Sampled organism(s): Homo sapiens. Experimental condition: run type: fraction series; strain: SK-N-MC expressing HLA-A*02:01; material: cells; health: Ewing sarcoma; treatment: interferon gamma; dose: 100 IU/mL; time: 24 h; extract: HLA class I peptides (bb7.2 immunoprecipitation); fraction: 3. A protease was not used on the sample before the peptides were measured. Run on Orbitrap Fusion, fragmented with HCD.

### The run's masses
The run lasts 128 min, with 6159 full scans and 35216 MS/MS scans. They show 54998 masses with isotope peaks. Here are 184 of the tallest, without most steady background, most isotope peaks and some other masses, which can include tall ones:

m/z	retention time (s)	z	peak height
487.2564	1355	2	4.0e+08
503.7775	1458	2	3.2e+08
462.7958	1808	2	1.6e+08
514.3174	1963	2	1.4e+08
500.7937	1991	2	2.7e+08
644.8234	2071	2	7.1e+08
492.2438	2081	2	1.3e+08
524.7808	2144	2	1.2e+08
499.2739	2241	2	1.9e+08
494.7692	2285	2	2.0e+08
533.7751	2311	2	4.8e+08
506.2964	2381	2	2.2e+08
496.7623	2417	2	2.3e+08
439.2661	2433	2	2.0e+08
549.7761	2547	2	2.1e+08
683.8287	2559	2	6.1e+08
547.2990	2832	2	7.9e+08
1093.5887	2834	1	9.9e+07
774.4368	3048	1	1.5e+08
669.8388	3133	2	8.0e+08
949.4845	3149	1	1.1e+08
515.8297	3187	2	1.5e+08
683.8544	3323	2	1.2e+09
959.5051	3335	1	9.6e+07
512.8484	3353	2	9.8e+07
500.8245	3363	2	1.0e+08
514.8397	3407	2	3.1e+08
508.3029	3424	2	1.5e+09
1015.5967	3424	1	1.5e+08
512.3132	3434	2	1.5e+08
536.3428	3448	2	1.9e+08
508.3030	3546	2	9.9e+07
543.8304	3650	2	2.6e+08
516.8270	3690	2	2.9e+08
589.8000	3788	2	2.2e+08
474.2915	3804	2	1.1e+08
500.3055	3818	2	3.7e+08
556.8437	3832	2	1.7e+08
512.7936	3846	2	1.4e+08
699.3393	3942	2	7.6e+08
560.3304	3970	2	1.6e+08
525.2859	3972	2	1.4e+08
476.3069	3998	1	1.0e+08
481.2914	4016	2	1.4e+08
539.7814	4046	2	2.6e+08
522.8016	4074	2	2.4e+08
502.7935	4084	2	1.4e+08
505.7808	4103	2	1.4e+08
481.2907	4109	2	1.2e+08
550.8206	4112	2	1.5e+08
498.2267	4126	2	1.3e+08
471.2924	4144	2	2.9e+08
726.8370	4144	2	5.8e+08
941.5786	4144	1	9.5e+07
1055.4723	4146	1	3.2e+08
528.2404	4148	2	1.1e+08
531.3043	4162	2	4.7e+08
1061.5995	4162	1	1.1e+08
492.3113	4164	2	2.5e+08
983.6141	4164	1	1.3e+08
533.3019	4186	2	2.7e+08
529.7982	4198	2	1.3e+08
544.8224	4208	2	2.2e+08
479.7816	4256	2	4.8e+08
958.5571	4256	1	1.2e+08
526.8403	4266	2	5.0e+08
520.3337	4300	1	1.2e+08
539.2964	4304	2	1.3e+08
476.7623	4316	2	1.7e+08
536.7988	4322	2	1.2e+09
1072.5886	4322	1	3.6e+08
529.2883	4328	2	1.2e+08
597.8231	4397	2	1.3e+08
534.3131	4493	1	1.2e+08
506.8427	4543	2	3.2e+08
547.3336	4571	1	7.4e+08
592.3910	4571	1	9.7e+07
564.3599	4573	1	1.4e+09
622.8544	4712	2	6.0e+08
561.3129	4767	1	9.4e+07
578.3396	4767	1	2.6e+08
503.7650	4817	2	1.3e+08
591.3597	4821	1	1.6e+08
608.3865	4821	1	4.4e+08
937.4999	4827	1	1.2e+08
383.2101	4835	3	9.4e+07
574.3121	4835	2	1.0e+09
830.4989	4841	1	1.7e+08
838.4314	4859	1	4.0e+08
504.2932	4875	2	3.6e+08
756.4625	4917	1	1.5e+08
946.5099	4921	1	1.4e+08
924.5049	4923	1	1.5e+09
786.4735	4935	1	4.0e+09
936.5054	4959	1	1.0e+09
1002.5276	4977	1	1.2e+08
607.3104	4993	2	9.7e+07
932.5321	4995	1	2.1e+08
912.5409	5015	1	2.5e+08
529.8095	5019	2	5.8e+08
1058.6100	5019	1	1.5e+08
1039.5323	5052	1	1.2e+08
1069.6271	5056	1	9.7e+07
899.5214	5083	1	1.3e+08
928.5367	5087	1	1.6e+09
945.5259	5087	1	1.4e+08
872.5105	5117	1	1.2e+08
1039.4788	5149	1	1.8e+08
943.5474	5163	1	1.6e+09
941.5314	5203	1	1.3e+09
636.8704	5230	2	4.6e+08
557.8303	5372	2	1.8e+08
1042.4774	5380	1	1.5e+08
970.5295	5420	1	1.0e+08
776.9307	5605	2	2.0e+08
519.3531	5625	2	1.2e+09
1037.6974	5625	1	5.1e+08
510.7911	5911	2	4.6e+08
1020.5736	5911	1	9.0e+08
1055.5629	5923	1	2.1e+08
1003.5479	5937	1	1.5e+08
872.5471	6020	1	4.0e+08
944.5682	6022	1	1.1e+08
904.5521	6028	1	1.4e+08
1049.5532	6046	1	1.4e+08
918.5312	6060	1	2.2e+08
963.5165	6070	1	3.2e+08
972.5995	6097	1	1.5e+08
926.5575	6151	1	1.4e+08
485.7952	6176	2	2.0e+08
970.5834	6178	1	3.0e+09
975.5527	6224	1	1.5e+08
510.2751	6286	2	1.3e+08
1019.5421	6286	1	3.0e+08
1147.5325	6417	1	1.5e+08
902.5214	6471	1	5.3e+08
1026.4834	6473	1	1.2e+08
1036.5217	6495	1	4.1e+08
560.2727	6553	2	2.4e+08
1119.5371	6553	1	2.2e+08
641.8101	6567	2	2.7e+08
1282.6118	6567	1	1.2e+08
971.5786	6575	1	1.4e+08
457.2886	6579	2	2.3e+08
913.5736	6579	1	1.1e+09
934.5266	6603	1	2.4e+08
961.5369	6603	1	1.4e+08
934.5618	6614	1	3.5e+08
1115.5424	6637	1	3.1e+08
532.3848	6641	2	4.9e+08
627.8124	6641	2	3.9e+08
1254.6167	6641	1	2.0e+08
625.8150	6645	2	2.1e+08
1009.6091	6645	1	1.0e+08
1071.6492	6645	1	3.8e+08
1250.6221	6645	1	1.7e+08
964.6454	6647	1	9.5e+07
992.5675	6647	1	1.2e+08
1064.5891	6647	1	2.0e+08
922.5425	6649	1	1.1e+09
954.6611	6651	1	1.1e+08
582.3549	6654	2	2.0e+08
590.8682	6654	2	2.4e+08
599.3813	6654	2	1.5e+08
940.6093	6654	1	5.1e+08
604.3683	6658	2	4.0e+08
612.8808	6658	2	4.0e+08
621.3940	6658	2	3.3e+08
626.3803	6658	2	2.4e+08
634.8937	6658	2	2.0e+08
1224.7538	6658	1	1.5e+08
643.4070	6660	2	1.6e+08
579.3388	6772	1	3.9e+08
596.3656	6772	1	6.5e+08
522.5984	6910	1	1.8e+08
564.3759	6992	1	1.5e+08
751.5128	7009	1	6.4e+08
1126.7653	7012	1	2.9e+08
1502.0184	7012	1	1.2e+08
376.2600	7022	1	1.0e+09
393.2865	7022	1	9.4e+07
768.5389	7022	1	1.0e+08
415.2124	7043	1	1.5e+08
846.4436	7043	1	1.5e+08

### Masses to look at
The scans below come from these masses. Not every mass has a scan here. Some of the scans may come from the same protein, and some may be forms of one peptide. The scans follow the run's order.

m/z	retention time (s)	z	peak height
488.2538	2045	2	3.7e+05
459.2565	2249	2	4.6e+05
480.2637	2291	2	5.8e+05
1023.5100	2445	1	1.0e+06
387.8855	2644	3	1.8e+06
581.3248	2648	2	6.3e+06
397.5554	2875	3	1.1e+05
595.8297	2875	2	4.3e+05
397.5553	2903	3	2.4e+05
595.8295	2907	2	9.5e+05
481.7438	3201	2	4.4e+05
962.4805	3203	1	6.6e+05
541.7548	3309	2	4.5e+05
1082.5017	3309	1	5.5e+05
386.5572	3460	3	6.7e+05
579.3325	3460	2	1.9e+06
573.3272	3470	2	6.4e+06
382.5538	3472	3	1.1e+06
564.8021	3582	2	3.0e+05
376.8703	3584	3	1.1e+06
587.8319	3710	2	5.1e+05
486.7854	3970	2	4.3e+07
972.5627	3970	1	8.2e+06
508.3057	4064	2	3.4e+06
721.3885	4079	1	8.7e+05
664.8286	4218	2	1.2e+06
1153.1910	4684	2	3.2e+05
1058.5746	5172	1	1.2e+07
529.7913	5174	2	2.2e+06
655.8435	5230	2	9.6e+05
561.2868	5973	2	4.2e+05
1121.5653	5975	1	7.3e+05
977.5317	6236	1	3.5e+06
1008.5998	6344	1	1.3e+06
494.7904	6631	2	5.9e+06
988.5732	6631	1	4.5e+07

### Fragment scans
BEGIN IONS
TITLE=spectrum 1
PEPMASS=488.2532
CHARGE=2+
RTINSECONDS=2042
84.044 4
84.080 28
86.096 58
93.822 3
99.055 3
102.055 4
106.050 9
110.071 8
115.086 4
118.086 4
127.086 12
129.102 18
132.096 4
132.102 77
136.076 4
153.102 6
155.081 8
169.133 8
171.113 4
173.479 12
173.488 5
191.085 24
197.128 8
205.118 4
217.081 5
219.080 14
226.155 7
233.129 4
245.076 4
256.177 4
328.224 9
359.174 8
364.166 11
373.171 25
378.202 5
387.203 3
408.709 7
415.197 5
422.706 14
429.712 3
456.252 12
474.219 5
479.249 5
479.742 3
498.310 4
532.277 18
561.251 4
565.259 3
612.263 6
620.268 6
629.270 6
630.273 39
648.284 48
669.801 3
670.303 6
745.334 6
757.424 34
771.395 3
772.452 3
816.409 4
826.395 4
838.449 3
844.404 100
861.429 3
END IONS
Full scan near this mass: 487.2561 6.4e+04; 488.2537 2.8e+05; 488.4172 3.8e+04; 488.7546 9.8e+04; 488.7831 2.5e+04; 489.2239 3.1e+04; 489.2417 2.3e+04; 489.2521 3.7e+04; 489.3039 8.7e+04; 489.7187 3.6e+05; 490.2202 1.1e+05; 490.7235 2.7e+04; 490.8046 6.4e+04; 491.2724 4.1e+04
Proposed peptides:
1) KTDESSPVL: 95%
Source protein: Centrosomal protein POC5 (POC5, Q8NA72)
Annotated peaks: 84.04 -> imm E-H2O, 84.08 -> imm K-NH3, 86.10 -> imm L/I, 102.06 -> imm E, 132.10 -> y1, 169.13 -> int. PV-CO, 197.13 -> int. PV, 217.08 -> int. TD, 245.08 -> int. DE, 328.22 -> y3, 364.17 -> b7-H2O^2, 373.17 -> b7^2, 422.71 -> b8^2, 474.22 -> b4, 479.25 -> p-H2O^2, 479.74 -> p-NH3^2, 561.25 -> b5, 630.27 -> b6-H2O, 648.28 -> b6, 745.33 -> b7, 816.41 -> a8, 826.40 -> b8-H2O, 844.40 -> b8

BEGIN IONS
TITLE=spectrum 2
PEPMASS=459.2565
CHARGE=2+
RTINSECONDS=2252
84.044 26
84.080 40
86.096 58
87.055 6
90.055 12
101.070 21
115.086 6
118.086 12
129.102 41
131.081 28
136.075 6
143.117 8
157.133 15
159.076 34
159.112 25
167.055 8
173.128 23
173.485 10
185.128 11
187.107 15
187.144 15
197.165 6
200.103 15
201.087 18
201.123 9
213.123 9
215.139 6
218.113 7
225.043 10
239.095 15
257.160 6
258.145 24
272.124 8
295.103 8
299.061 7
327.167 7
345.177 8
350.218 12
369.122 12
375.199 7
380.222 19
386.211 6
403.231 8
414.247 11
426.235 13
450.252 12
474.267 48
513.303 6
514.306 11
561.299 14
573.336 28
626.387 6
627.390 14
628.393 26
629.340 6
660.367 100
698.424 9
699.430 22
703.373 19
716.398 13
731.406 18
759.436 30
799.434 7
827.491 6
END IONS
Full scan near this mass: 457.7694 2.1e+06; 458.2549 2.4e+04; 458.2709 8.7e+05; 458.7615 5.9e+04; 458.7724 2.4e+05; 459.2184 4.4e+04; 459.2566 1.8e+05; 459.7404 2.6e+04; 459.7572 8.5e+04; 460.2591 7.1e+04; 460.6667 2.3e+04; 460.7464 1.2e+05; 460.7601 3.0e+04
Proposed peptides:
1) SAVSVAERV: 99%
Source protein: ATP-dependent RNA helicase A (DHX9, Q08211)
Annotated peaks: 84.04 -> imm E-H2O, 118.09 -> y1, 131.08 -> a2, 159.08 -> b2, 257.16 -> y2-NH3, 258.15 -> b3, 327.17 -> b4-H2O, 345.18 -> b4, 380.22 -> y7^2, 403.23 -> y3, 426.24 -> b5-H2O, 450.25 -> p-H2O^2, 474.27 -> y4, 573.34 -> y5, 660.37 -> y6, 759.44 -> y7

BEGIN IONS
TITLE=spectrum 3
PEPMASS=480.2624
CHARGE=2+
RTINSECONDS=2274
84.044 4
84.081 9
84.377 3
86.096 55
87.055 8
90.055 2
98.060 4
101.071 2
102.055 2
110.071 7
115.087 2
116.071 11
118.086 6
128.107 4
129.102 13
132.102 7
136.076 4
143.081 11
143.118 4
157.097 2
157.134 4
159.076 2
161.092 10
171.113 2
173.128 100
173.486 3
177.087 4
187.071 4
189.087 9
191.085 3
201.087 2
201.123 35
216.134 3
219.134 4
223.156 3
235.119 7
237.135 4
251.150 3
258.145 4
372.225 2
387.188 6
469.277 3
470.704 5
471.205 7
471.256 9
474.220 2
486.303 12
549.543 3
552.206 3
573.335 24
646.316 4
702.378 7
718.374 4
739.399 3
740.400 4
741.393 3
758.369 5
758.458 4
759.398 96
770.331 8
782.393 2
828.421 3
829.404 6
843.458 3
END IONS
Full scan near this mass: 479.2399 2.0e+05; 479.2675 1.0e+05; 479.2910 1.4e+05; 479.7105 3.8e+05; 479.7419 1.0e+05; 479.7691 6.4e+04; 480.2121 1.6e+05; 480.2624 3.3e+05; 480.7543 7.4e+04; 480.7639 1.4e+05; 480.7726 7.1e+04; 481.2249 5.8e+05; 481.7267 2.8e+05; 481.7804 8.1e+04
Proposed peptides:
1) SLGESPRTL: 99%
Source protein: Actin-binding LIM protein 1 (ABLIM1, O14639)
Annotated peaks: 84.04 -> imm E-H2O, 86.10 -> imm L/I, 102.06 -> imm E, 132.10 -> y1, 143.12 -> int. LG-CO, 159.08 -> int. GE-CO, 171.11 -> int. LG, 173.13 -> a2, 187.07 -> int. GE, 201.12 -> b2, 258.15 -> b3, 372.23 -> y3-NH3, 387.19 -> b4, 469.28 -> y4-NH3, 471.26 -> p-H2O^2, 474.22 -> b5, 486.30 -> y4, 573.34 -> y5, 702.38 -> y6, 741.39 -> y7-H2O, 759.40 -> y7, 828.42 -> b8

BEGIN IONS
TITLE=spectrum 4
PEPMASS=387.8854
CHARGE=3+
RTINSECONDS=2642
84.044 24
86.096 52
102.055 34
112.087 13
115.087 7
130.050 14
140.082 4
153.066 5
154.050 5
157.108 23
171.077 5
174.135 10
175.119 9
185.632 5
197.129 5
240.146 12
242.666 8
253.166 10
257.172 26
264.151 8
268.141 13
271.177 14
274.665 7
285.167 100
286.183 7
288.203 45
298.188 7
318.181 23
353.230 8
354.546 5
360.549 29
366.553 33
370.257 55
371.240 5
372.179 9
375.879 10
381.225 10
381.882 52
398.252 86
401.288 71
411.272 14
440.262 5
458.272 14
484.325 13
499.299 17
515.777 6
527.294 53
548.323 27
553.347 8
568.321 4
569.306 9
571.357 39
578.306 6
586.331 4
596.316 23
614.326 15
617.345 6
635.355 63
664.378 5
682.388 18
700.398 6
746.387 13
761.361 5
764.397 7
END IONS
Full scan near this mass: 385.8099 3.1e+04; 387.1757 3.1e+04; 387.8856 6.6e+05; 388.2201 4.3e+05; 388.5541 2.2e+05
Proposed peptides:
1) RQLESM[Oxidation]IRL: 99%
Source protein: DNA replication licensing factor MCM6 (MCM6, Q14566)
Annotated peaks: 84.04 -> imm E-H2O, 86.10 -> imm L/I, 102.06 -> imm E, 112.09 -> imm R-NH3, 242.67 -> y4-CH4SO^2, 257.17 -> a2, 264.15 -> b4^2, 268.14 -> b2-NH3, 271.18 -> y2-NH3, 274.67 -> y4^2, 285.17 -> b2, 286.18 -> y5-CH4SO^2, 288.20 -> y2, 318.18 -> y5^2, 366.55 -> p-CH4SO^3, 370.26 -> a3, 372.18 -> b6-H2O^2, 381.23 -> b3-NH3, 381.88 -> p-H2O^3, 398.25 -> b3, 401.29 -> y3, 484.33 -> y4-CH4SO, 499.30 -> a4, 515.78 -> b8^2, 527.29 -> b4, 548.32 -> y4, 571.36 -> y5-CH4SO, 586.33 -> a5, 596.32 -> b5-H2O, 614.33 -> b5, 617.35 -> y5-H2O, 635.36 -> y5, 700.40 -> y6-CH4SO, 746.39 -> y6-H2O, 761.36 -> b6, 764.40 -> y6

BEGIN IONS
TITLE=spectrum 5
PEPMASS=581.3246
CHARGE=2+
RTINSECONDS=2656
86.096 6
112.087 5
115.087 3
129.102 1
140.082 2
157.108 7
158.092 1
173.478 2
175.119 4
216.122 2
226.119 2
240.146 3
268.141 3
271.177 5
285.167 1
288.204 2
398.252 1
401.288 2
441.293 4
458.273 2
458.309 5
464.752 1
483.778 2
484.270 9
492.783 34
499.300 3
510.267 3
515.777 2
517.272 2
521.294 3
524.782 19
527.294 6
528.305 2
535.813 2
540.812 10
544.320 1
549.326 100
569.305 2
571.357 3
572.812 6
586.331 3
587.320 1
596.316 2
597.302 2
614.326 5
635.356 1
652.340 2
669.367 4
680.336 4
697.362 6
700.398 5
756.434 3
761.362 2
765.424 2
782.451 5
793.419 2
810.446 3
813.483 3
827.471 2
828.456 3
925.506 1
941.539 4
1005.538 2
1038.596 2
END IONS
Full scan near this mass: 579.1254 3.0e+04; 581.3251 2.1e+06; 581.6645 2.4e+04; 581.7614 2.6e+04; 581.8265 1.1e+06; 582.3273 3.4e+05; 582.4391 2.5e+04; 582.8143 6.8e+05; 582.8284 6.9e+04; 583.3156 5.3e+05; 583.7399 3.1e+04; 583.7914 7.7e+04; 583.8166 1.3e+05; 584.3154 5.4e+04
Same neutral mass as scan 4, in a different charge state and at about the same time. Recurring here: that scan's b3, b4, b5, b6, b8^2, y2, y3 and y5.
Proposed peptides:
1) RQLESM[Oxidation]IRL: 99%
Source protein: DNA replication licensing factor MCM6 (MCM6, Q14566)
Annotated peaks: 86.10 -> imm L/I, 112.09 -> imm R-NH3, 268.14 -> b2-NH3, 271.18 -> y2-NH3, 285.17 -> b2, 288.20 -> y2, 398.25 -> b3, 401.29 -> y3, 499.30 -> a4, 510.27 -> b4-NH3, 515.78 -> b8^2, 527.29 -> b4, 549.33 -> p-CH4SO^2, 571.36 -> y5-CH4SO, 572.81 -> p-NH3^2, 586.33 -> a5, 596.32 -> b5-H2O, 597.30 -> b5-NH3, 614.33 -> b5, 635.36 -> y5, 697.36 -> b6-CH4SO, 700.40 -> y6-CH4SO, 761.36 -> b6, 810.45 -> b7-CH4SO, 813.48 -> y7-CH4SO, 941.54 -> y8-CH4SO, 1005.54 -> y8

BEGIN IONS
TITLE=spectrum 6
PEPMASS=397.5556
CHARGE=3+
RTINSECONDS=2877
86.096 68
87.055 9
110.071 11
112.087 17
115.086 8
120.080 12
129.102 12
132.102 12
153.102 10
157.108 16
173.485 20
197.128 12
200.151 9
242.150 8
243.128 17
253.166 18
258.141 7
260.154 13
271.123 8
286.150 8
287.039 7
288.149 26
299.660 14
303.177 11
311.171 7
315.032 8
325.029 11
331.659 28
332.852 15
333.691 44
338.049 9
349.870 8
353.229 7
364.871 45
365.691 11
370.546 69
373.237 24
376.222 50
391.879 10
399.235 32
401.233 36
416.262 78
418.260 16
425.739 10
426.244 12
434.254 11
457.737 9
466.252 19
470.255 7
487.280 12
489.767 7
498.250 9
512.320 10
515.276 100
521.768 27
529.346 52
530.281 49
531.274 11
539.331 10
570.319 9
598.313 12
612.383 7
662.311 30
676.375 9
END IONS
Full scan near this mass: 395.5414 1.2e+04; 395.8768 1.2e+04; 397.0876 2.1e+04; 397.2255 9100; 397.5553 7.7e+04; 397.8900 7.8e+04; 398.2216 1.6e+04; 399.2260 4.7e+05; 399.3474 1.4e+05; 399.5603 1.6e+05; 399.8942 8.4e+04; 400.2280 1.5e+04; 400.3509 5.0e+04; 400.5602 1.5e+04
Proposed peptides:
1) RMLNM[Oxidation]IRQI: 99%
Source protein: ATP-dependent RNA helicase A (DHX9, Q08211)
Annotated peaks: 86.10 -> imm L/I, 87.06 -> imm N, 112.09 -> imm R-NH3, 132.10 -> y1, 242.15 -> y2-H2O, 258.14 -> b4^2, 260.15 -> a2, 271.12 -> b2-NH3, 288.15 -> b2, 331.66 -> b5^2, 373.24 -> a3, 376.22 -> p-CH4SO^3, 391.88 -> p-NH3^3, 399.24 -> y3-NH3, 401.23 -> b3, 416.26 -> y3, 457.74 -> b7-NH3^2, 466.25 -> b7^2, 487.28 -> a4, 498.25 -> b4-NH3, 512.32 -> y4-NH3, 515.28 -> b4, 521.77 -> b8-NH3^2, 529.35 -> y4, 530.28 -> b8^2, 531.27 -> int. NM[Oxidation]IR, 598.31 -> b5-CH4SO, 612.38 -> y5-CH4SO, 662.31 -> b5, 676.38 -> y5

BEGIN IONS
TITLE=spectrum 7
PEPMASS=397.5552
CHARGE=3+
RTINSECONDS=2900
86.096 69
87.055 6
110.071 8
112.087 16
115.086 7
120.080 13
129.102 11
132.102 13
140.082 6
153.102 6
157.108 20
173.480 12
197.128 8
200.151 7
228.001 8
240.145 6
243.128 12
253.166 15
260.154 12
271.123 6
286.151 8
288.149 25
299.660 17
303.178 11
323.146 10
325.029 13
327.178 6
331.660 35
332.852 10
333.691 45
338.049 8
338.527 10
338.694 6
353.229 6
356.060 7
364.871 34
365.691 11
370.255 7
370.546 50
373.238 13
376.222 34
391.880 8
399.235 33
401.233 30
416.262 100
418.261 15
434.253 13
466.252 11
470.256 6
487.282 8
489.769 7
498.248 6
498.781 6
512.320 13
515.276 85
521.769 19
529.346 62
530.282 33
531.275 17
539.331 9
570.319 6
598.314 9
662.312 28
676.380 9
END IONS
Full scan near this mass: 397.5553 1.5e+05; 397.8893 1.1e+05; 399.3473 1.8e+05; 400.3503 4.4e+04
The same precursor as scan 6 and at about the same time. The peaks in common include that scan's b5, b5^2, b7^2, b8^2, y1, y3, y4 and y5.
Proposed peptides:
1) RMLNM[Oxidation]IRQI: 99%
Source protein: ATP-dependent RNA helicase A (DHX9, Q08211)
Annotated peaks: 86.10 -> imm L/I, 87.06 -> imm N, 112.09 -> imm R-NH3, 132.10 -> y1, 260.15 -> a2, 271.12 -> b2-NH3, 288.15 -> b2, 323.15 -> b5-NH3^2, 331.66 -> b5^2, 338.69 -> y5^2, 373.24 -> a3, 376.22 -> p-CH4SO^3, 391.88 -> p-NH3^3, 399.24 -> y3-NH3, 401.23 -> b3, 416.26 -> y3, 466.25 -> b7^2, 487.28 -> a4, 498.25 -> b4-NH3, 512.32 -> y4-NH3, 515.28 -> b4, 521.77 -> b8-NH3^2, 529.35 -> y4, 530.28 -> b8^2, 531.28 -> int. NM[Oxidation]IR, 598.31 -> b5-CH4SO, 662.31 -> b5, 676.38 -> y5

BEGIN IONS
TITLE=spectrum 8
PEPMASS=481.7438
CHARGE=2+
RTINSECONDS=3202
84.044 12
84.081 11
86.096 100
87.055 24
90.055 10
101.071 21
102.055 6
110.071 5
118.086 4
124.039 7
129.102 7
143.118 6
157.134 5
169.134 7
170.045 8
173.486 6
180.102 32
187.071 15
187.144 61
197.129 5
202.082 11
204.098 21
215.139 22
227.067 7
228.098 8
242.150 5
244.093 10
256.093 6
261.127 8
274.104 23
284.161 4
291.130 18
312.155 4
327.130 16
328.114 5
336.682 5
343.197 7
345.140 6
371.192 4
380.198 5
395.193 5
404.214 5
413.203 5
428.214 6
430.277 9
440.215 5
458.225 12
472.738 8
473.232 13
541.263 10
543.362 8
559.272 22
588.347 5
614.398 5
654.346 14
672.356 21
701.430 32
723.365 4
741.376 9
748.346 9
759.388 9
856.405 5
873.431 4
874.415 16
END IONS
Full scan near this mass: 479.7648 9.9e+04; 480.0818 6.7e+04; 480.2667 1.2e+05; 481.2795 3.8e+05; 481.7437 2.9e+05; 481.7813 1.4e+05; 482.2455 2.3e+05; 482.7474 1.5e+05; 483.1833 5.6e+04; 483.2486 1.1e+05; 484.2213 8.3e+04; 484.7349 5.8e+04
Proposed peptides:
1) TLQDTLSNA: 95%
Source protein: Kelch repeat and BTB domain-containing protein 4 (KBTBD4, Q9NVX7)
Annotated peaks: 84.04 -> imm Q-NH3, 86.10 -> imm L/I, 87.06 -> imm N, 90.06 -> y1, 101.07 -> imm Q, 187.07 -> y2-NH3, 187.14 -> a2, 197.13 -> b2-H2O, 202.08 -> int. SN, 204.10 -> y2, 215.14 -> b2, 242.15 -> int. LQ, 244.09 -> int. QD, 274.10 -> y3-NH3, 291.13 -> y3, 327.13 -> int. QDT-H2O, 343.20 -> b3, 345.14 -> int. QDT, 404.21 -> y4, 440.22 -> b4-H2O, 458.23 -> b4, 472.74 -> p-H2O^2, 473.23 -> p-NH3^2, 541.26 -> b5-H2O, 559.27 -> b5, 654.35 -> b6-H2O, 672.36 -> b6, 741.38 -> b7-H2O, 748.35 -> y7, 759.39 -> b7, 856.41 -> b8-NH3, 873.43 -> b8

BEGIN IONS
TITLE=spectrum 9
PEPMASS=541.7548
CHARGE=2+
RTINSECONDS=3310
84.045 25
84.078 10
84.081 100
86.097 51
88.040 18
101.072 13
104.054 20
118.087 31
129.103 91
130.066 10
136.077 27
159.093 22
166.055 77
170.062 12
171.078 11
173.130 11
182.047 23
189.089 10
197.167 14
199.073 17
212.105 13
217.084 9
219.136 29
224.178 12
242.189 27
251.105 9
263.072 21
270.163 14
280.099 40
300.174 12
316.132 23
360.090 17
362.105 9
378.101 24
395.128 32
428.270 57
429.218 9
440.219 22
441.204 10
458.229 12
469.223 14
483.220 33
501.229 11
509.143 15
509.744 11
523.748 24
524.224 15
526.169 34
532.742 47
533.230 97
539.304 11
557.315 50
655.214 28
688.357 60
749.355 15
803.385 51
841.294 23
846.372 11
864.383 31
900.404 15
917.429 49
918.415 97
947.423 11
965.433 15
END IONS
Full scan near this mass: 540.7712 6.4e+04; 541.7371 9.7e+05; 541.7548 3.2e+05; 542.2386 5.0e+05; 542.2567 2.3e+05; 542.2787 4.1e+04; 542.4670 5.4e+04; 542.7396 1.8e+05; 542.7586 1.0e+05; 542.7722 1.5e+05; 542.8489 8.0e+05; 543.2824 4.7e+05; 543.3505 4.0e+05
Proposed peptides:
1) QTIDYQDTV: 99%
Source protein: Cyclin-T1 (CCNT1, O60563)
Annotated peaks: 84.05 -> imm Q-NH3, 86.10 -> imm L/I, 88.04 -> imm D, 101.07 -> a1, 118.09 -> y1, 136.08 -> imm Y, 212.11 -> b2-H2O, 219.14 -> y2, 440.22 -> b4-H2O, 441.20 -> b4-NH3, 458.23 -> b4, 749.36 -> b6, 846.37 -> b7-H2O, 864.38 -> b7, 947.42 -> b8-H2O, 965.43 -> b8
Another precursor seems to contribute: KLWEMDNM[Oxidation], 2+, precursor 541.74. Ions: 166.06 -> y1, 242.19 -> b2, 280.10 -> y2, 395.13 -> y3, 428.27 -> b3, 526.17 -> y4, 557.32 -> b4, 655.21 -> y5, 688.36 -> b5, 803.39 -> b6, 841.29 -> y6, 917.43 -> b7

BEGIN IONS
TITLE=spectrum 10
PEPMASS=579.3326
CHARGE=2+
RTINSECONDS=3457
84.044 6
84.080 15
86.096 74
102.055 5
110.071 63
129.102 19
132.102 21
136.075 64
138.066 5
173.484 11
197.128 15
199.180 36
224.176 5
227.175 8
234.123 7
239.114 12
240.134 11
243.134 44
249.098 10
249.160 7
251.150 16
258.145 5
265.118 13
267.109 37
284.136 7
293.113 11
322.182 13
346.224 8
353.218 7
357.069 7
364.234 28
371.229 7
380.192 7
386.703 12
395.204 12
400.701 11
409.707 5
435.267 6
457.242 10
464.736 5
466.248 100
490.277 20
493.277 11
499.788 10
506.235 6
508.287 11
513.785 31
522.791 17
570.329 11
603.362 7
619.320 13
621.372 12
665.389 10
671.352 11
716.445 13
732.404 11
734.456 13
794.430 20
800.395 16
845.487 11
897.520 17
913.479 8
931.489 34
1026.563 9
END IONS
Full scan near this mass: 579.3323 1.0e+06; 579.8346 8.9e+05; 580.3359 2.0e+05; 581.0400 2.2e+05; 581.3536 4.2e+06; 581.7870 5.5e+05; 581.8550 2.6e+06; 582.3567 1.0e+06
Proposed peptides:
1) LLHEKLYEL: 99%
Source protein: Intraflagellar transport protein 74 homolog (IFT74, Q96LB3)
Annotated peaks: 84.04 -> imm E-H2O, 84.08 -> imm K-NH3, 86.10 -> imm L/I, 102.06 -> imm E, 110.07 -> imm H, 132.10 -> y1, 136.08 -> imm Y, 199.18 -> a2, 227.18 -> b2, 239.11 -> int. HE-CO, 240.13 -> int. EK-H2O, 243.13 -> y2-H2O, 249.10 -> int. HE-H2O, 251.15 -> int. LH, 258.15 -> int. EK, 265.12 -> int. YE-CO, 267.11 -> int. HE, 293.11 -> int. YE, 346.22 -> b3-H2O, 353.22 -> int. EKL-H2O, 364.23 -> b3, 371.23 -> int. EKL, 380.19 -> int. LHE, 395.20 -> int. HEK, 457.24 -> y7-H2O^2, 466.25 -> y7^2, 493.28 -> b4, 508.29 -> int. LHEK, 513.79 -> b8^2, 522.79 -> y8^2, 570.33 -> p-H2O^2, 603.36 -> b5-H2O, 621.37 -> b5, 665.39 -> y5, 716.45 -> b6-H2O, 734.46 -> b6, 794.43 -> y6, 897.52 -> b7, 913.48 -> y7-H2O, 931.49 -> y7, 1026.56 -> b8

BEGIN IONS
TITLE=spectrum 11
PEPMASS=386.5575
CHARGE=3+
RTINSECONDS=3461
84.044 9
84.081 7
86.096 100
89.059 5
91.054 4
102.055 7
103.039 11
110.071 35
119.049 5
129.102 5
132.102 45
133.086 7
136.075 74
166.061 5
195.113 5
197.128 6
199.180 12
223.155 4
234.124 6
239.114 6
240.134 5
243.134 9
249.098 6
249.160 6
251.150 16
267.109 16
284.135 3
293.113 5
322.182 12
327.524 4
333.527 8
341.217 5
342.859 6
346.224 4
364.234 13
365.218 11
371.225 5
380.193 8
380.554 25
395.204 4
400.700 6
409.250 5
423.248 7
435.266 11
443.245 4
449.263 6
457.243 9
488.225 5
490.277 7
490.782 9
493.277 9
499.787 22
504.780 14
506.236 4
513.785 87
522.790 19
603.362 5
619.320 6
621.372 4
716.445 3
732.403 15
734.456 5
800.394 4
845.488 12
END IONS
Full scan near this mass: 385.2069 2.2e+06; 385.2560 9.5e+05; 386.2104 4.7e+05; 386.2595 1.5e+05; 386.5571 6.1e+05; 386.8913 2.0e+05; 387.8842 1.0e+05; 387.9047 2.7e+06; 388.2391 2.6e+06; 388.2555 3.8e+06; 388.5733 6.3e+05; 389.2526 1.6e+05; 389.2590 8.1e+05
The same neutral mass as scan 10, at another charge and at about the same time. The peaks in common include scan 10's b3, b4, b5, b6, b8^2, y1 and y8^2.
Proposed peptides:
1) LLHEKLYEL: 95%
Source protein: Intraflagellar transport protein 74 homolog (IFT74, Q96LB3)
Annotated peaks: 84.04 -> imm E-H2O, 84.08 -> imm K-NH3, 86.10 -> imm L/I, 102.06 -> imm E, 110.07 -> imm H, 132.10 -> y1, 136.08 -> imm Y, 199.18 -> a2, 223.16 -> int. LH-CO, 239.11 -> int. HE-CO, 243.13 -> y2-H2O, 249.10 -> int. HE-H2O, 251.15 -> int. LH, 267.11 -> int. HE, 293.11 -> int. YE, 346.22 -> b3-H2O, 364.23 -> b3, 380.19 -> int. LHE, 380.55 -> p-H2O^3, 395.20 -> int. HEK, 449.26 -> b7^2, 457.24 -> y7-H2O^2, 493.28 -> b4, 504.78 -> b8-H2O^2, 513.79 -> b8^2, 522.79 -> y8^2, 603.36 -> b5-H2O, 621.37 -> b5, 716.45 -> b6-H2O, 734.46 -> b6

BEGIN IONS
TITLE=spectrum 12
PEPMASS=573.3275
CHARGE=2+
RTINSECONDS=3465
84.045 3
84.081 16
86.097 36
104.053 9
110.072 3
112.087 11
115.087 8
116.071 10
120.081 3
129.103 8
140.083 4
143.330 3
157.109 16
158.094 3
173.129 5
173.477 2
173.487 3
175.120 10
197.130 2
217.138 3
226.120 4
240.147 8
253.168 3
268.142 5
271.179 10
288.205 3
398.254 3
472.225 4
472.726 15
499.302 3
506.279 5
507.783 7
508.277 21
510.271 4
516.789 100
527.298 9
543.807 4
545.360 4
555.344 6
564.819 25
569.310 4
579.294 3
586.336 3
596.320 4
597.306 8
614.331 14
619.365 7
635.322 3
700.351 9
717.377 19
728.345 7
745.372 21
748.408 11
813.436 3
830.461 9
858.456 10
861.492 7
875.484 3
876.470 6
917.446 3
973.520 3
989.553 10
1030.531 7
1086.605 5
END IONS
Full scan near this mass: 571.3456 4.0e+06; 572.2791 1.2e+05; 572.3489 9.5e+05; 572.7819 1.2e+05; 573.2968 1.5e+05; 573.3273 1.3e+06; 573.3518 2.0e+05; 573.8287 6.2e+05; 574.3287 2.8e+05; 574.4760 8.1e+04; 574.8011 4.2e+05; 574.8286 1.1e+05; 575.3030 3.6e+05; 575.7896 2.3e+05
Relative to scan 4, this peptide measures about 15.99 Da lighter. The peaks in common include that scan's b3, b4, b5 and y2. Shifted by that mass, divided by the ion's charge: that scan's b6 to 745.37, b8^2 to 507.78, y5 to 619.37, y6 to 748.41.
Proposed peptides:
1) RQLESMIRL: 99%
Source protein: DNA replication licensing factor MCM6 (MCM6, Q14566)
Annotated peaks: 84.05 -> imm E-H2O, 86.10 -> imm L/I, 104.05 -> imm M, 112.09 -> imm R-NH3, 268.14 -> b2-NH3, 271.18 -> y2-NH3, 288.21 -> y2, 398.25 -> b3, 499.30 -> a4, 507.78 -> b8^2, 510.27 -> b4-NH3, 527.30 -> b4, 564.82 -> p-NH3^2, 586.34 -> a5, 596.32 -> b5-H2O, 597.31 -> b5-NH3, 614.33 -> b5, 619.37 -> y5, 717.38 -> a6, 728.35 -> b6-NH3, 745.37 -> b6, 748.41 -> y6, 830.46 -> a7, 858.46 -> b7, 861.49 -> y7, 989.55 -> y8

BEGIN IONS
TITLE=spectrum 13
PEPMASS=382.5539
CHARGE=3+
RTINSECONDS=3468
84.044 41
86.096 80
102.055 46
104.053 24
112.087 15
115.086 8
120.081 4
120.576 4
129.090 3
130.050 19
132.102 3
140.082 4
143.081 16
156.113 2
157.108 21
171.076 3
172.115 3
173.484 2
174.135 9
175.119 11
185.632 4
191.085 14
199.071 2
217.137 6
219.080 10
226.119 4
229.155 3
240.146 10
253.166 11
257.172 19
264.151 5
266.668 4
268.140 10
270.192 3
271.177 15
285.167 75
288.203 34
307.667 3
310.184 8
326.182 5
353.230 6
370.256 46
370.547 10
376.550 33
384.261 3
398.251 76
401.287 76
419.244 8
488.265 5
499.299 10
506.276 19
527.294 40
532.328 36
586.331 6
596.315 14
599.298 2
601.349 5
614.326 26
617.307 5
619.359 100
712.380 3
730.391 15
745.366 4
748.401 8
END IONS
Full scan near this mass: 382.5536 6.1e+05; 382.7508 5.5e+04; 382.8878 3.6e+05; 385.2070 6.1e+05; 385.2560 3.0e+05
Same neutral mass as scan 12, at another charge and at about the same time. Shared peaks include scan 12's b3, b4, b5, b6, y2, y5 and y6.
Proposed peptides:
1) RQLESMIRL: 99%
Source protein: DNA replication licensing factor MCM6 (MCM6, Q14566)
Annotated peaks: 84.04 -> imm E-H2O, 86.10 -> imm L/I, 102.06 -> imm E, 104.05 -> imm M, 112.09 -> imm R-NH3, 132.10 -> y1, 191.09 -> int. SM-CO, 219.08 -> int. SM, 257.17 -> a2, 264.15 -> b4^2, 266.67 -> y4^2, 268.14 -> b2-NH3, 270.19 -> y2-H2O, 271.18 -> y2-NH3, 285.17 -> b2, 288.20 -> y2, 307.67 -> b5^2, 310.18 -> y5^2, 370.26 -> a3, 376.55 -> p-H2O^3, 384.26 -> y3-NH3, 398.25 -> b3, 401.29 -> y3, 488.27 -> int. SMIR, 499.30 -> a4, 527.29 -> b4, 532.33 -> y4, 586.33 -> a5, 596.32 -> b5-H2O, 601.35 -> y5-H2O, 614.33 -> b5, 619.36 -> y5, 730.39 -> y6-H2O, 745.37 -> b6, 748.40 -> y6

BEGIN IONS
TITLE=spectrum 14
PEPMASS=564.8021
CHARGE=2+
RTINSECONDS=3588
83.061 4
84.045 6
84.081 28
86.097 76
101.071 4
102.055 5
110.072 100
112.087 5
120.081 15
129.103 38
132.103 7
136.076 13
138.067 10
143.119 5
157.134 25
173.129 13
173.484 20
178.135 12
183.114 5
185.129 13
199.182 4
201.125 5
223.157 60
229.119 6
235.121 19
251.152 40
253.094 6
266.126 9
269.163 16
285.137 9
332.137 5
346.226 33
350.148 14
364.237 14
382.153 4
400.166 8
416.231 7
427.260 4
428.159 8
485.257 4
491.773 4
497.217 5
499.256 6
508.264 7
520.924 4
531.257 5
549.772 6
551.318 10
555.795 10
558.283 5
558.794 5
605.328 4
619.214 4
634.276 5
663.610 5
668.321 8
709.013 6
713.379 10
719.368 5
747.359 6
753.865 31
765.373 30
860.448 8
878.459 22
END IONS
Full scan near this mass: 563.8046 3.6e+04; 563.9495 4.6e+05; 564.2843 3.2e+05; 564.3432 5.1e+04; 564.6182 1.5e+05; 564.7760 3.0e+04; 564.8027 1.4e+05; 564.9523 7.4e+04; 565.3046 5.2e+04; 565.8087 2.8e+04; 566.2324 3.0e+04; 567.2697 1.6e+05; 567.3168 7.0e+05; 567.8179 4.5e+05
Proposed peptides:
1) HIIPHDFHL: 99%
Source protein: Chromodomain-helicase-DNA-binding protein 8 (CHD8, Q9HCK8)
Annotated peaks: 86.10 -> imm L/I, 110.07 -> imm H, 120.08 -> imm F, 132.10 -> y1, 223.16 -> a2, 235.12 -> int. PH, 251.15 -> b2, 253.09 -> int. HD, 269.16 -> y2, 285.14 -> int. FH, 346.23 -> b3-H2O, 350.15 -> int. PHD, 364.24 -> b3, 400.17 -> int. HDF, 416.23 -> y3, 497.22 -> int. PHDF, 499.26 -> b8^2, 531.26 -> y4, 555.80 -> p-H2O^2, 634.28 -> int. PHDFH, 668.32 -> y5, 713.38 -> b6, 747.36 -> y6-H2O, 765.37 -> y6, 860.45 -> b7, 878.46 -> y7

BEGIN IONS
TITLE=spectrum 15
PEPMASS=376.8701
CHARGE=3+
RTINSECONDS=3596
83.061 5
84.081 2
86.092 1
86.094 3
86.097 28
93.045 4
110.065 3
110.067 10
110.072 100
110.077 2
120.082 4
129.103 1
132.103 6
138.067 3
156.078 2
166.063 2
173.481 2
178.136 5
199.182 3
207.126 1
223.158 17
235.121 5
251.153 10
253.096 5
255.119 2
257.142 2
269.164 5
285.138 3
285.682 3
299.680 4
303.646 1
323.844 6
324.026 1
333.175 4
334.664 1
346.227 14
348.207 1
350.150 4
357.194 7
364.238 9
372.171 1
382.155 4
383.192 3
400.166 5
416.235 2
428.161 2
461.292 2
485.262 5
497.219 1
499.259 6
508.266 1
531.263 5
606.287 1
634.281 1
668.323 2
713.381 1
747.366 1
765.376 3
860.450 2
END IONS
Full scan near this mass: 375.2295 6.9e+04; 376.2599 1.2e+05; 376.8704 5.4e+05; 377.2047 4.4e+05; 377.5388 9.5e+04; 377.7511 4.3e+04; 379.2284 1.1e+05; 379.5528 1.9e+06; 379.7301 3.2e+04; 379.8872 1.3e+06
Same neutral mass as scan 14, at another charge and at about the same time. Recurring here: scan 14's b7, b8^2, y1, y2, y3, y4, y5 and y6.
Proposed peptides:
1) HIIPHDFHL: 99%
Source protein: Chromodomain-helicase-DNA-binding protein 8 (CHD8, Q9HCK8)
Annotated peaks: 86.10 -> imm L/I, 110.07 -> imm H, 120.08 -> imm F, 132.10 -> y1, 207.13 -> int. PH-CO, 223.16 -> a2, 235.12 -> int. PH, 251.15 -> b2, 253.10 -> int. HD, 257.14 -> int. FH-CO, 269.16 -> y2, 285.14 -> int. FH, 299.68 -> b5^2, 334.66 -> y5^2, 346.23 -> b3-H2O, 348.21 -> int. IPH, 350.15 -> int. PHD, 357.19 -> b6^2, 364.24 -> b3, 383.19 -> y6^2, 400.17 -> int. HDF, 416.24 -> y3, 461.29 -> b4, 497.22 -> int. PHDF, 499.26 -> b8^2, 531.26 -> y4, 634.28 -> int. PHDFH, 668.32 -> y5, 713.38 -> b6, 747.37 -> y6-H2O, 765.38 -> y6, 860.45 -> b7

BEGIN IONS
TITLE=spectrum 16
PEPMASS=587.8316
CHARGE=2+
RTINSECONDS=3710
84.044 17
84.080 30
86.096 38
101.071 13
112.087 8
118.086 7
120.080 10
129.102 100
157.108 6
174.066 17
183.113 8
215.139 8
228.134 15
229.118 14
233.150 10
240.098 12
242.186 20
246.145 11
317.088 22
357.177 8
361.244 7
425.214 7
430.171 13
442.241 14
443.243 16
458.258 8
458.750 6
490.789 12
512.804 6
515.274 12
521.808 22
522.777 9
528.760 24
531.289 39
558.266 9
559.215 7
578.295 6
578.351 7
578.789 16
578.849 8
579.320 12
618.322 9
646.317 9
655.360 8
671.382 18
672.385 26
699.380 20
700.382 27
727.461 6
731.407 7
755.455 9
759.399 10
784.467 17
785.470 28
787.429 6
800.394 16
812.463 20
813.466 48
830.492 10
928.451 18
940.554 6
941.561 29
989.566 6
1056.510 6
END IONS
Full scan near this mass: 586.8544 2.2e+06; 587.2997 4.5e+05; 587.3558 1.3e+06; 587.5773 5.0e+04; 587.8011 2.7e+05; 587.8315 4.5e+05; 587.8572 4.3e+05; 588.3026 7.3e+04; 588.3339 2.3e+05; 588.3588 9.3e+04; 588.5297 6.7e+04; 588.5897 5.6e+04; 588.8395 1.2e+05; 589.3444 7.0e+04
Relative to scan 7, this peptide measures about 16.00 Da lighter. Recurring here: scan 7's b4. Shifted by that mass, divided by the ion's charge: scan 7's b5 to 646.32, b7^2 to 458.26.
Proposed peptides:
1) RMLNMIRQI: 90%
Source protein: ATP-dependent RNA helicase A (DHX9, Q08211)
Annotated peaks: 84.04 -> imm Q-NH3, 86.10 -> imm L/I, 101.07 -> imm Q, 112.09 -> imm R-NH3, 458.26 -> b7^2, 515.27 -> b4, 579.32 -> p-NH3^2, 618.32 -> a5, 646.32 -> b5, 731.41 -> a6, 759.40 -> b6

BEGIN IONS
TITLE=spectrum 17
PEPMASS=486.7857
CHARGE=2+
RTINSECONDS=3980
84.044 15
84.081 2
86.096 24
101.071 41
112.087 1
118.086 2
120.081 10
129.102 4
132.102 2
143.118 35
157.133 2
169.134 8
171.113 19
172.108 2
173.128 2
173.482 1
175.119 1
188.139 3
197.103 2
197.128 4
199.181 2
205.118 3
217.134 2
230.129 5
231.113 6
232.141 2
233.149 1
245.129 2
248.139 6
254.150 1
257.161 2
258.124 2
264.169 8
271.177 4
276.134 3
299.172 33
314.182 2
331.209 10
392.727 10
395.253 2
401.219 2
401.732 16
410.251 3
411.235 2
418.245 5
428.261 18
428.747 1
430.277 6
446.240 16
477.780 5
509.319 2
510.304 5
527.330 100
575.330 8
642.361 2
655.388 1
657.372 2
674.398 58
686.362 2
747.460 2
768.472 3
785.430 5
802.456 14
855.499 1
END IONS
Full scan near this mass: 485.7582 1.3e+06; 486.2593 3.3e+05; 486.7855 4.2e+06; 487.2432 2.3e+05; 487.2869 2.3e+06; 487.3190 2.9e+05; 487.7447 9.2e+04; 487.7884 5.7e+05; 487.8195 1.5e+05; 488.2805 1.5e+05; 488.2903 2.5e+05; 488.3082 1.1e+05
Proposed peptides:
1) GLQFPVGRV: 99%
Source protein: Histone H2A type 1-B/E (H2AC4, P04908) (or a close relative)
Annotated peaks: 84.04 -> imm Q-NH3, 86.10 -> imm L/I, 101.07 -> imm Q, 112.09 -> imm R-NH3, 118.09 -> y1, 120.08 -> imm F, 143.12 -> a2, 169.13 -> int. PV-CO, 171.11 -> b2, 197.13 -> int. PV, 217.13 -> int. FP-CO, 245.13 -> int. FP, 248.14 -> int. QF-CO, 254.15 -> int. PVG, 257.16 -> y2-NH3, 264.17 -> y5^2, 271.18 -> a3, 276.13 -> int. QF, 299.17 -> b3, 314.18 -> y3-NH3, 331.21 -> y3, 401.22 -> int. FPVG, 401.73 -> y7^2, 410.25 -> int. PVGR, 418.25 -> a4, 430.28 -> y4, 446.24 -> b4, 477.78 -> p-H2O^2, 510.30 -> y5-NH3, 527.33 -> y5, 642.36 -> b6, 657.37 -> y6-NH3, 674.40 -> y6, 785.43 -> y7-NH3, 802.46 -> y7

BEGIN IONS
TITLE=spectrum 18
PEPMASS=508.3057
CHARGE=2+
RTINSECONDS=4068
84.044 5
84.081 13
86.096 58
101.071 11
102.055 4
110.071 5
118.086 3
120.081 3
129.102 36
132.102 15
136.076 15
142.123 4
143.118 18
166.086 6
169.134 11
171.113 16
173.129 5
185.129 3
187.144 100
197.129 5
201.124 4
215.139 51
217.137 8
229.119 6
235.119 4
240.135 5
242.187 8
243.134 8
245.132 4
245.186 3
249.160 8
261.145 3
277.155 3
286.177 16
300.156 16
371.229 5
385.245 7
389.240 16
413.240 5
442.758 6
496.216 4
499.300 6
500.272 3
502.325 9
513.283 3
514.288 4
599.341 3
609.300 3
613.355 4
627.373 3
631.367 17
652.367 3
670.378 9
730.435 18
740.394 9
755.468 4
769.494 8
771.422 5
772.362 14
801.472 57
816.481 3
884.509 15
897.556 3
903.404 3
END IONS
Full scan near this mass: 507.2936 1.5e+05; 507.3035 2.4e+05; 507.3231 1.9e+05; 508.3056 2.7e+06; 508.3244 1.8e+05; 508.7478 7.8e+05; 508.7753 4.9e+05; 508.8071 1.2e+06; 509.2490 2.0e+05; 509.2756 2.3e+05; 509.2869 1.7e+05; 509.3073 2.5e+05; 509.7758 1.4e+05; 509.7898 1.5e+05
Proposed peptides:
1) TLAVEIKEL: 99%
Source protein: Intraflagellar transport protein 74 homolog (IFT74, Q96LB3)
Annotated peaks: 84.04 -> imm E-H2O, 84.08 -> imm K-NH3, 86.10 -> imm L/I, 102.06 -> imm E, 132.10 -> y1, 143.12 -> int. AV-CO, 171.11 -> int. AV, 185.13 -> int. LA, 187.14 -> a2, 197.13 -> b2-H2O, 201.12 -> int. VE-CO, 215.14 -> b2, 229.12 -> int. VE, 242.19 -> int. IK, 243.13 -> y2-H2O, 261.15 -> y2, 286.18 -> b3, 300.16 -> int. AVE, 371.23 -> y3-H2O, 385.25 -> b4, 389.24 -> y3, 413.24 -> int. LAVE, 442.76 -> b8^2, 499.30 -> p-H2O^2, 500.27 -> int. EIKE, 502.33 -> y4, 514.29 -> b5, 613.36 -> y5-H2O, 627.37 -> b6, 631.37 -> y5, 730.44 -> y6, 755.47 -> b7, 801.47 -> y7, 884.51 -> b8

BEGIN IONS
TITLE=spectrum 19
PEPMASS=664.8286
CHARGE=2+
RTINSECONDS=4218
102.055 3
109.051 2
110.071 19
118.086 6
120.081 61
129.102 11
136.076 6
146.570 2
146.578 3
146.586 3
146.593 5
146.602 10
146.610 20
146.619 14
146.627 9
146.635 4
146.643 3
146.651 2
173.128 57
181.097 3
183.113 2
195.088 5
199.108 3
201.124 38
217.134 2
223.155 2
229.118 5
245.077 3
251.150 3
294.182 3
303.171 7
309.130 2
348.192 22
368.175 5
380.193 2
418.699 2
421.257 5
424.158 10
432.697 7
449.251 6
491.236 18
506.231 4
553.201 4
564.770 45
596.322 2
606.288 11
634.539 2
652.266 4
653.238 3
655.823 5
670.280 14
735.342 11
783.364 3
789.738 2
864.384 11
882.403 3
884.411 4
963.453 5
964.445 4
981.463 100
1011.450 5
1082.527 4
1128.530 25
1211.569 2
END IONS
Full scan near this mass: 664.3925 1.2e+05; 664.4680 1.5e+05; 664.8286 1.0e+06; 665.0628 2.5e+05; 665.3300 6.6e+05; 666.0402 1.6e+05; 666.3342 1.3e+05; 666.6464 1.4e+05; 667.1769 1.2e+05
Proposed peptides:
1) SLFPTIHGNDEV: 99%
Source protein: DNA replication licensing factor MCM6 (MCM6, Q14566)
Annotated peaks: 102.06 -> imm E, 110.07 -> imm H, 118.09 -> y1, 120.08 -> imm F, 173.13 -> a2, 181.10 -> int. PT-H2O, 183.11 -> b2-H2O, 195.09 -> int. HG, 199.11 -> int. PT, 201.12 -> b2, 223.16 -> int. IH-CO, 229.12 -> y2-H2O, 245.08 -> int. DE, 251.15 -> int. IH, 309.13 -> int. HGN, 348.19 -> b3, 424.16 -> int. HGND, 449.25 -> int. PTIH, 491.24 -> y9^2, 564.77 -> y10^2, 606.29 -> b11^2, 652.27 -> y6-H2O, 655.82 -> p-H2O^2, 670.28 -> y6, 783.36 -> y7, 884.41 -> y8, 963.45 -> y9-H2O, 964.45 -> y9-NH3, 981.46 -> y9, 1082.53 -> b10, 1128.53 -> y10, 1211.57 -> b11

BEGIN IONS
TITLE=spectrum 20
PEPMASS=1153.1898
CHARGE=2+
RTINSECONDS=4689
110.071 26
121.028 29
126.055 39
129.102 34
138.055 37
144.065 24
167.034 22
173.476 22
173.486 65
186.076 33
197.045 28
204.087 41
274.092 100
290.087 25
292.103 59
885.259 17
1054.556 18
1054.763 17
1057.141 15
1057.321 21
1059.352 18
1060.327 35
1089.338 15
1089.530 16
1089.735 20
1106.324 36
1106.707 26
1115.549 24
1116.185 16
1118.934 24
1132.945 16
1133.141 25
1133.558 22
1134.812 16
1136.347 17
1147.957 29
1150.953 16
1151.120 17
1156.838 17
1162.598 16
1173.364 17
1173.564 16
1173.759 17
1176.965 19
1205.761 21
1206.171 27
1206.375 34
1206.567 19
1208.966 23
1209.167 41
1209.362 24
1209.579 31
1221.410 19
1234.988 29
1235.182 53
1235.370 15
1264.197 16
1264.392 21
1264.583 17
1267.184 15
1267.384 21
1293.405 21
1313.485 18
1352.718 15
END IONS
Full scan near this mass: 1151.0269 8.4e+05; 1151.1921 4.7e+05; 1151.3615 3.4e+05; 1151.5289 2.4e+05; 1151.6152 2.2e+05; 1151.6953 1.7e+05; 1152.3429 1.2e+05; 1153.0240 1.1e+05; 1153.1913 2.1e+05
Proposed peptides: not identified

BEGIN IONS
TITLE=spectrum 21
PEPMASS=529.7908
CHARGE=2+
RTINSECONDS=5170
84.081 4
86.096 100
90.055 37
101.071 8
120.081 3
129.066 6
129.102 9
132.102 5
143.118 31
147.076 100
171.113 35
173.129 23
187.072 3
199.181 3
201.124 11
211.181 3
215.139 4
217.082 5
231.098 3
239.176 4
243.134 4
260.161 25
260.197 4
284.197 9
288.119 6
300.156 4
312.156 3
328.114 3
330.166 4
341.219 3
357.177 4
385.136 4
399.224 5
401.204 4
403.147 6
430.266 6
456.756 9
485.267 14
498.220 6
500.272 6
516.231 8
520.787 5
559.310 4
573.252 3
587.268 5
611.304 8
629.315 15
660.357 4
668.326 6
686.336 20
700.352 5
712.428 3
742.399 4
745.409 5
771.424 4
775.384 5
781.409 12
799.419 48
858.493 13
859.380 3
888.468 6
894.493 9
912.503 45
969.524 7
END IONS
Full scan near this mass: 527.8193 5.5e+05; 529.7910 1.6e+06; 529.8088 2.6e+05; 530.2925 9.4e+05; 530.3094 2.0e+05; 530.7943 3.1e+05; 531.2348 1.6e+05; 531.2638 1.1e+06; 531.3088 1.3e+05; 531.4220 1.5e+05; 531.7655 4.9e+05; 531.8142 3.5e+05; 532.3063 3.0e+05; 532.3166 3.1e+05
Proposed peptides:
1) AVIDTEGLLGA: 99%
Source protein: Zinc finger FYVE domain-containing protein 1 (ZFYVE1, Q9HBF4)
Annotated peaks: 86.10 -> imm L/I, 90.06 -> y1, 129.07 -> y2-H2O, 143.12 -> a2, 147.08 -> y2, 171.11 -> b2, 187.07 -> int. EG, 217.08 -> int. DT, 231.10 -> int. TE, 260.16 -> y3, 284.20 -> b3, 288.12 -> int. TEG, 300.16 -> int. EGL, 312.16 -> int. IDT-H2O, 330.17 -> int. IDT, 341.22 -> int. GLLG, 399.22 -> b4, 401.20 -> int. TEGL, 403.15 -> int. DTEG, 430.27 -> y5, 500.27 -> b5, 520.79 -> p-H2O^2, 559.31 -> y6, 611.30 -> b6-H2O, 629.32 -> b6, 660.36 -> y7, 668.33 -> b7-H2O, 686.34 -> b7, 771.42 -> a8, 775.38 -> y8, 781.41 -> b8-H2O, 799.42 -> b8, 888.47 -> y9, 894.49 -> b9-H2O, 912.50 -> b9, 969.52 -> b10

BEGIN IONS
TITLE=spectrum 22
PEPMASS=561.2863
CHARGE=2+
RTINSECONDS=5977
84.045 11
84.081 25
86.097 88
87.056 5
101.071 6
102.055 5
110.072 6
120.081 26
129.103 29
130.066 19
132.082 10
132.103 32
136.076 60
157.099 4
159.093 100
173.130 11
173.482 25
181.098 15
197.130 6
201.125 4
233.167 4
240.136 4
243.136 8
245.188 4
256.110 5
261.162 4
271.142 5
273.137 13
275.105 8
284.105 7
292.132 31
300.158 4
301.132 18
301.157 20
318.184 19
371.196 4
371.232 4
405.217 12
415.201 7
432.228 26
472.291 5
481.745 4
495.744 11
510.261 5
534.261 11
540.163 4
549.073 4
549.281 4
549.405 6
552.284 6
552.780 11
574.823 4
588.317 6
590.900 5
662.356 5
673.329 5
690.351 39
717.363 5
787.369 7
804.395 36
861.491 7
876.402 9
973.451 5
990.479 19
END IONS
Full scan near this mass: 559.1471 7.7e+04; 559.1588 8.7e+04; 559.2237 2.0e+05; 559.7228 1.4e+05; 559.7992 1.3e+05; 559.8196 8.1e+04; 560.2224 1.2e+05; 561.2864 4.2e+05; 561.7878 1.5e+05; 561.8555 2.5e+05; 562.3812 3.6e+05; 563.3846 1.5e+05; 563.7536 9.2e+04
Proposed peptides:
1) YQLEGVNWL: 99%
Source protein: Chromodomain-helicase-DNA-binding protein 8 (CHD8, Q9HCK8) (or a close relative)
Annotated peaks: 84.05 -> imm E-H2O, 86.10 -> imm L/I, 87.06 -> imm N, 101.07 -> imm Q, 102.06 -> imm E, 129.10 -> int. GV-CO, 132.10 -> y1, 136.08 -> imm Y, 157.10 -> int. GV, 159.09 -> imm W, 243.14 -> int. LE, 271.14 -> int. GVN, 273.14 -> int. NW-CO, 275.11 -> b2-NH3, 292.13 -> b2, 300.16 -> int. LEG, 301.13 -> int. NW, 318.18 -> y2, 371.20 -> int. QLE, 405.22 -> b3, 415.20 -> y3-NH3, 432.23 -> y3, 534.26 -> b4, 552.28 -> p-H2O^2, 552.78 -> p-NH3^2, 588.32 -> y5, 662.36 -> a6, 673.33 -> b6-NH3, 690.35 -> b6, 717.36 -> y6, 787.37 -> b7-NH3, 804.40 -> b7, 973.45 -> b8-NH3, 990.48 -> b8

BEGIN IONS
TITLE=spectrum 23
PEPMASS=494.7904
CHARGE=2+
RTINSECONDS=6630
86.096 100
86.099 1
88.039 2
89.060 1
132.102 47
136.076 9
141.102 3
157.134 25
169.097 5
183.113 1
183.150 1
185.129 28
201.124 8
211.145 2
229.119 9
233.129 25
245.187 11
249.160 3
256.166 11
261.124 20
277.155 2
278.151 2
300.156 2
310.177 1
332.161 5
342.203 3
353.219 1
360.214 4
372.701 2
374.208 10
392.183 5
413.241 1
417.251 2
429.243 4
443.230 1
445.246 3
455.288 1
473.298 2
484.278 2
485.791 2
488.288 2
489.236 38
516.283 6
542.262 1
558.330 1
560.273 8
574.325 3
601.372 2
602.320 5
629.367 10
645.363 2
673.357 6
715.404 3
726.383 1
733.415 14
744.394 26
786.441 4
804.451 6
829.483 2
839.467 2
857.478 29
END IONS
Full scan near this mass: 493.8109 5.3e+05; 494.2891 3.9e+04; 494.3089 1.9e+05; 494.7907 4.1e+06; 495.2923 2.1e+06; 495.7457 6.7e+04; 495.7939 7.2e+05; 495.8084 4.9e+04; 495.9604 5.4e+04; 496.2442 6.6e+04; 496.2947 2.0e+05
Proposed peptides:
1) ALAPYLDLL: 99%
Source protein: SET domain-containing protein 4 (SETD4, Q9NVD3)
Annotated peaks: 86.10 -> imm L/I, 88.04 -> imm D, 132.10 -> y1, 136.08 -> imm Y, 141.10 -> int. AP-CO, 157.13 -> a2, 169.10 -> int. AP, 185.13 -> b2, 201.12 -> int. LD-CO, 229.12 -> int. LD, 233.13 -> int. PY-CO, 245.19 -> y2, 249.16 -> int. YL-CO, 256.17 -> b3, 261.12 -> int. PY, 277.16 -> int. YL, 332.16 -> int. APY, 342.20 -> y3-H2O, 353.22 -> b4, 360.21 -> y3, 374.21 -> int. PYL, 392.18 -> int. YLD, 445.25 -> int. LAPY, 455.29 -> y4-H2O, 473.30 -> y4, 488.29 -> a5, 489.24 -> int. PYLD, 516.28 -> b5, 601.37 -> a6, 602.32 -> int. PYLDL, 629.37 -> b6, 715.40 -> y6-H2O, 726.38 -> b7-H2O, 733.42 -> y6, 744.39 -> b7, 786.44 -> y7-H2O, 804.45 -> y7, 829.48 -> a8, 839.47 -> b8-H2O, 857.48 -> b8

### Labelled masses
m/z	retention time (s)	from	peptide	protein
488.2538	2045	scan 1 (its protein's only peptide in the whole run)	KTDESSPVL	POC5 (rests on one peptide)
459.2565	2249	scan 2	SAVSVAERV	DHX9
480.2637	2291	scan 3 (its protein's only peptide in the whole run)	SLGESPRTL	ABLIM1 (rests on one peptide)
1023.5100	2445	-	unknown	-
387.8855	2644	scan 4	RQLESM[Oxidation]IRL	MCM6
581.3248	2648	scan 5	RQLESM[Oxidation]IRL	MCM6
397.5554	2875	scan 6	RMLNM[Oxidation]IRQI	DHX9
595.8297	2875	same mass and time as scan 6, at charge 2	RMLNM[Oxidation]IRQI	DHX9
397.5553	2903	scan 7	RMLNM[Oxidation]IRQI	DHX9
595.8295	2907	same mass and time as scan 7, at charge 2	RMLNM[Oxidation]IRQI	DHX9
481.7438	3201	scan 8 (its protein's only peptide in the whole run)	TLQDTLSNA	KBTBD4 (rests on one peptide)
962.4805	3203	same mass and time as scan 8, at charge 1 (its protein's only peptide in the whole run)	TLQDTLSNA	KBTBD4 (rests on one peptide)
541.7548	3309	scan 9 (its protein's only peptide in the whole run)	QTIDYQDTV	CCNT1 (rests on one peptide)
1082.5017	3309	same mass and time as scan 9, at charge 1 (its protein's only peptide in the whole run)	QTIDYQDTV	CCNT1 (rests on one peptide)
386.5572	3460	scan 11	LLHEKLYEL	IFT74
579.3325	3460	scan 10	LLHEKLYEL	IFT74
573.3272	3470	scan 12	RQLESMIRL	MCM6
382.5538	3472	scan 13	RQLESMIRL	MCM6
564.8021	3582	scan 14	HIIPHDFHL	CHD8
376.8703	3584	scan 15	HIIPHDFHL	CHD8
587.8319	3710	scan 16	RMLNMIRQI	DHX9
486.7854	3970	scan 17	GLQFPVGRV	H2AC4 (or a close relative)
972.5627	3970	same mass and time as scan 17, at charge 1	GLQFPVGRV	H2AC4 (or a close relative)
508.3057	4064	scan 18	TLAVEIKEL	IFT74
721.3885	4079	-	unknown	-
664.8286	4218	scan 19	SLFPTIHGNDEV	MCM6
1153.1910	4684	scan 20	unknown	-
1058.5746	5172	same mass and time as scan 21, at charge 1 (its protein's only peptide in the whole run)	AVIDTEGLLGA	ZFYVE1 (rests on one peptide)
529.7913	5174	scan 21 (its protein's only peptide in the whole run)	AVIDTEGLLGA	ZFYVE1 (rests on one peptide)
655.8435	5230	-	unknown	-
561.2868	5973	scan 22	YQLEGVNWL	CHD8 (or a close relative)
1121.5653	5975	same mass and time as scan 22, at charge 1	YQLEGVNWL	CHD8 (or a close relative)
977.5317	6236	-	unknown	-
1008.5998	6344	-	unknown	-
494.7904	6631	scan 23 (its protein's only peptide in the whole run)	ALAPYLDLL	SETD4 (rests on one peptide)
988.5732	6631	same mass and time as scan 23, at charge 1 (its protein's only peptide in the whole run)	ALAPYLDLL	SETD4 (rests on one peptide)

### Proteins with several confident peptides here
- Scans 2, 6, 7 and 16: 2 peptides of ATP-dependent RNA helicase A (DHX9, Q08211). These scans cover residues 449-457 and 1130-1138 of its 1270 residues.
- Scans 4, 5, 12, 13 and 19: 2 peptides of DNA replication licensing factor MCM6 (MCM6, Q14566). These scans cover residues 353-364 and 619-627 of its 821 residues.
- Scans 10, 11 and 18: 2 peptides of Intraflagellar transport protein 74 homolog (IFT74, Q96LB3). These scans cover residues 138-146 and 276-284 of its 600 residues.
- Scans 14, 15 and 22: 2 peptides of Chromodomain-helicase-DNA-binding protein 8 (CHD8, Q9HCK8). These scans cover residues 814-822 and 1117-1125 of its 2581 residues. 1 of the peptides could also come from a close relative.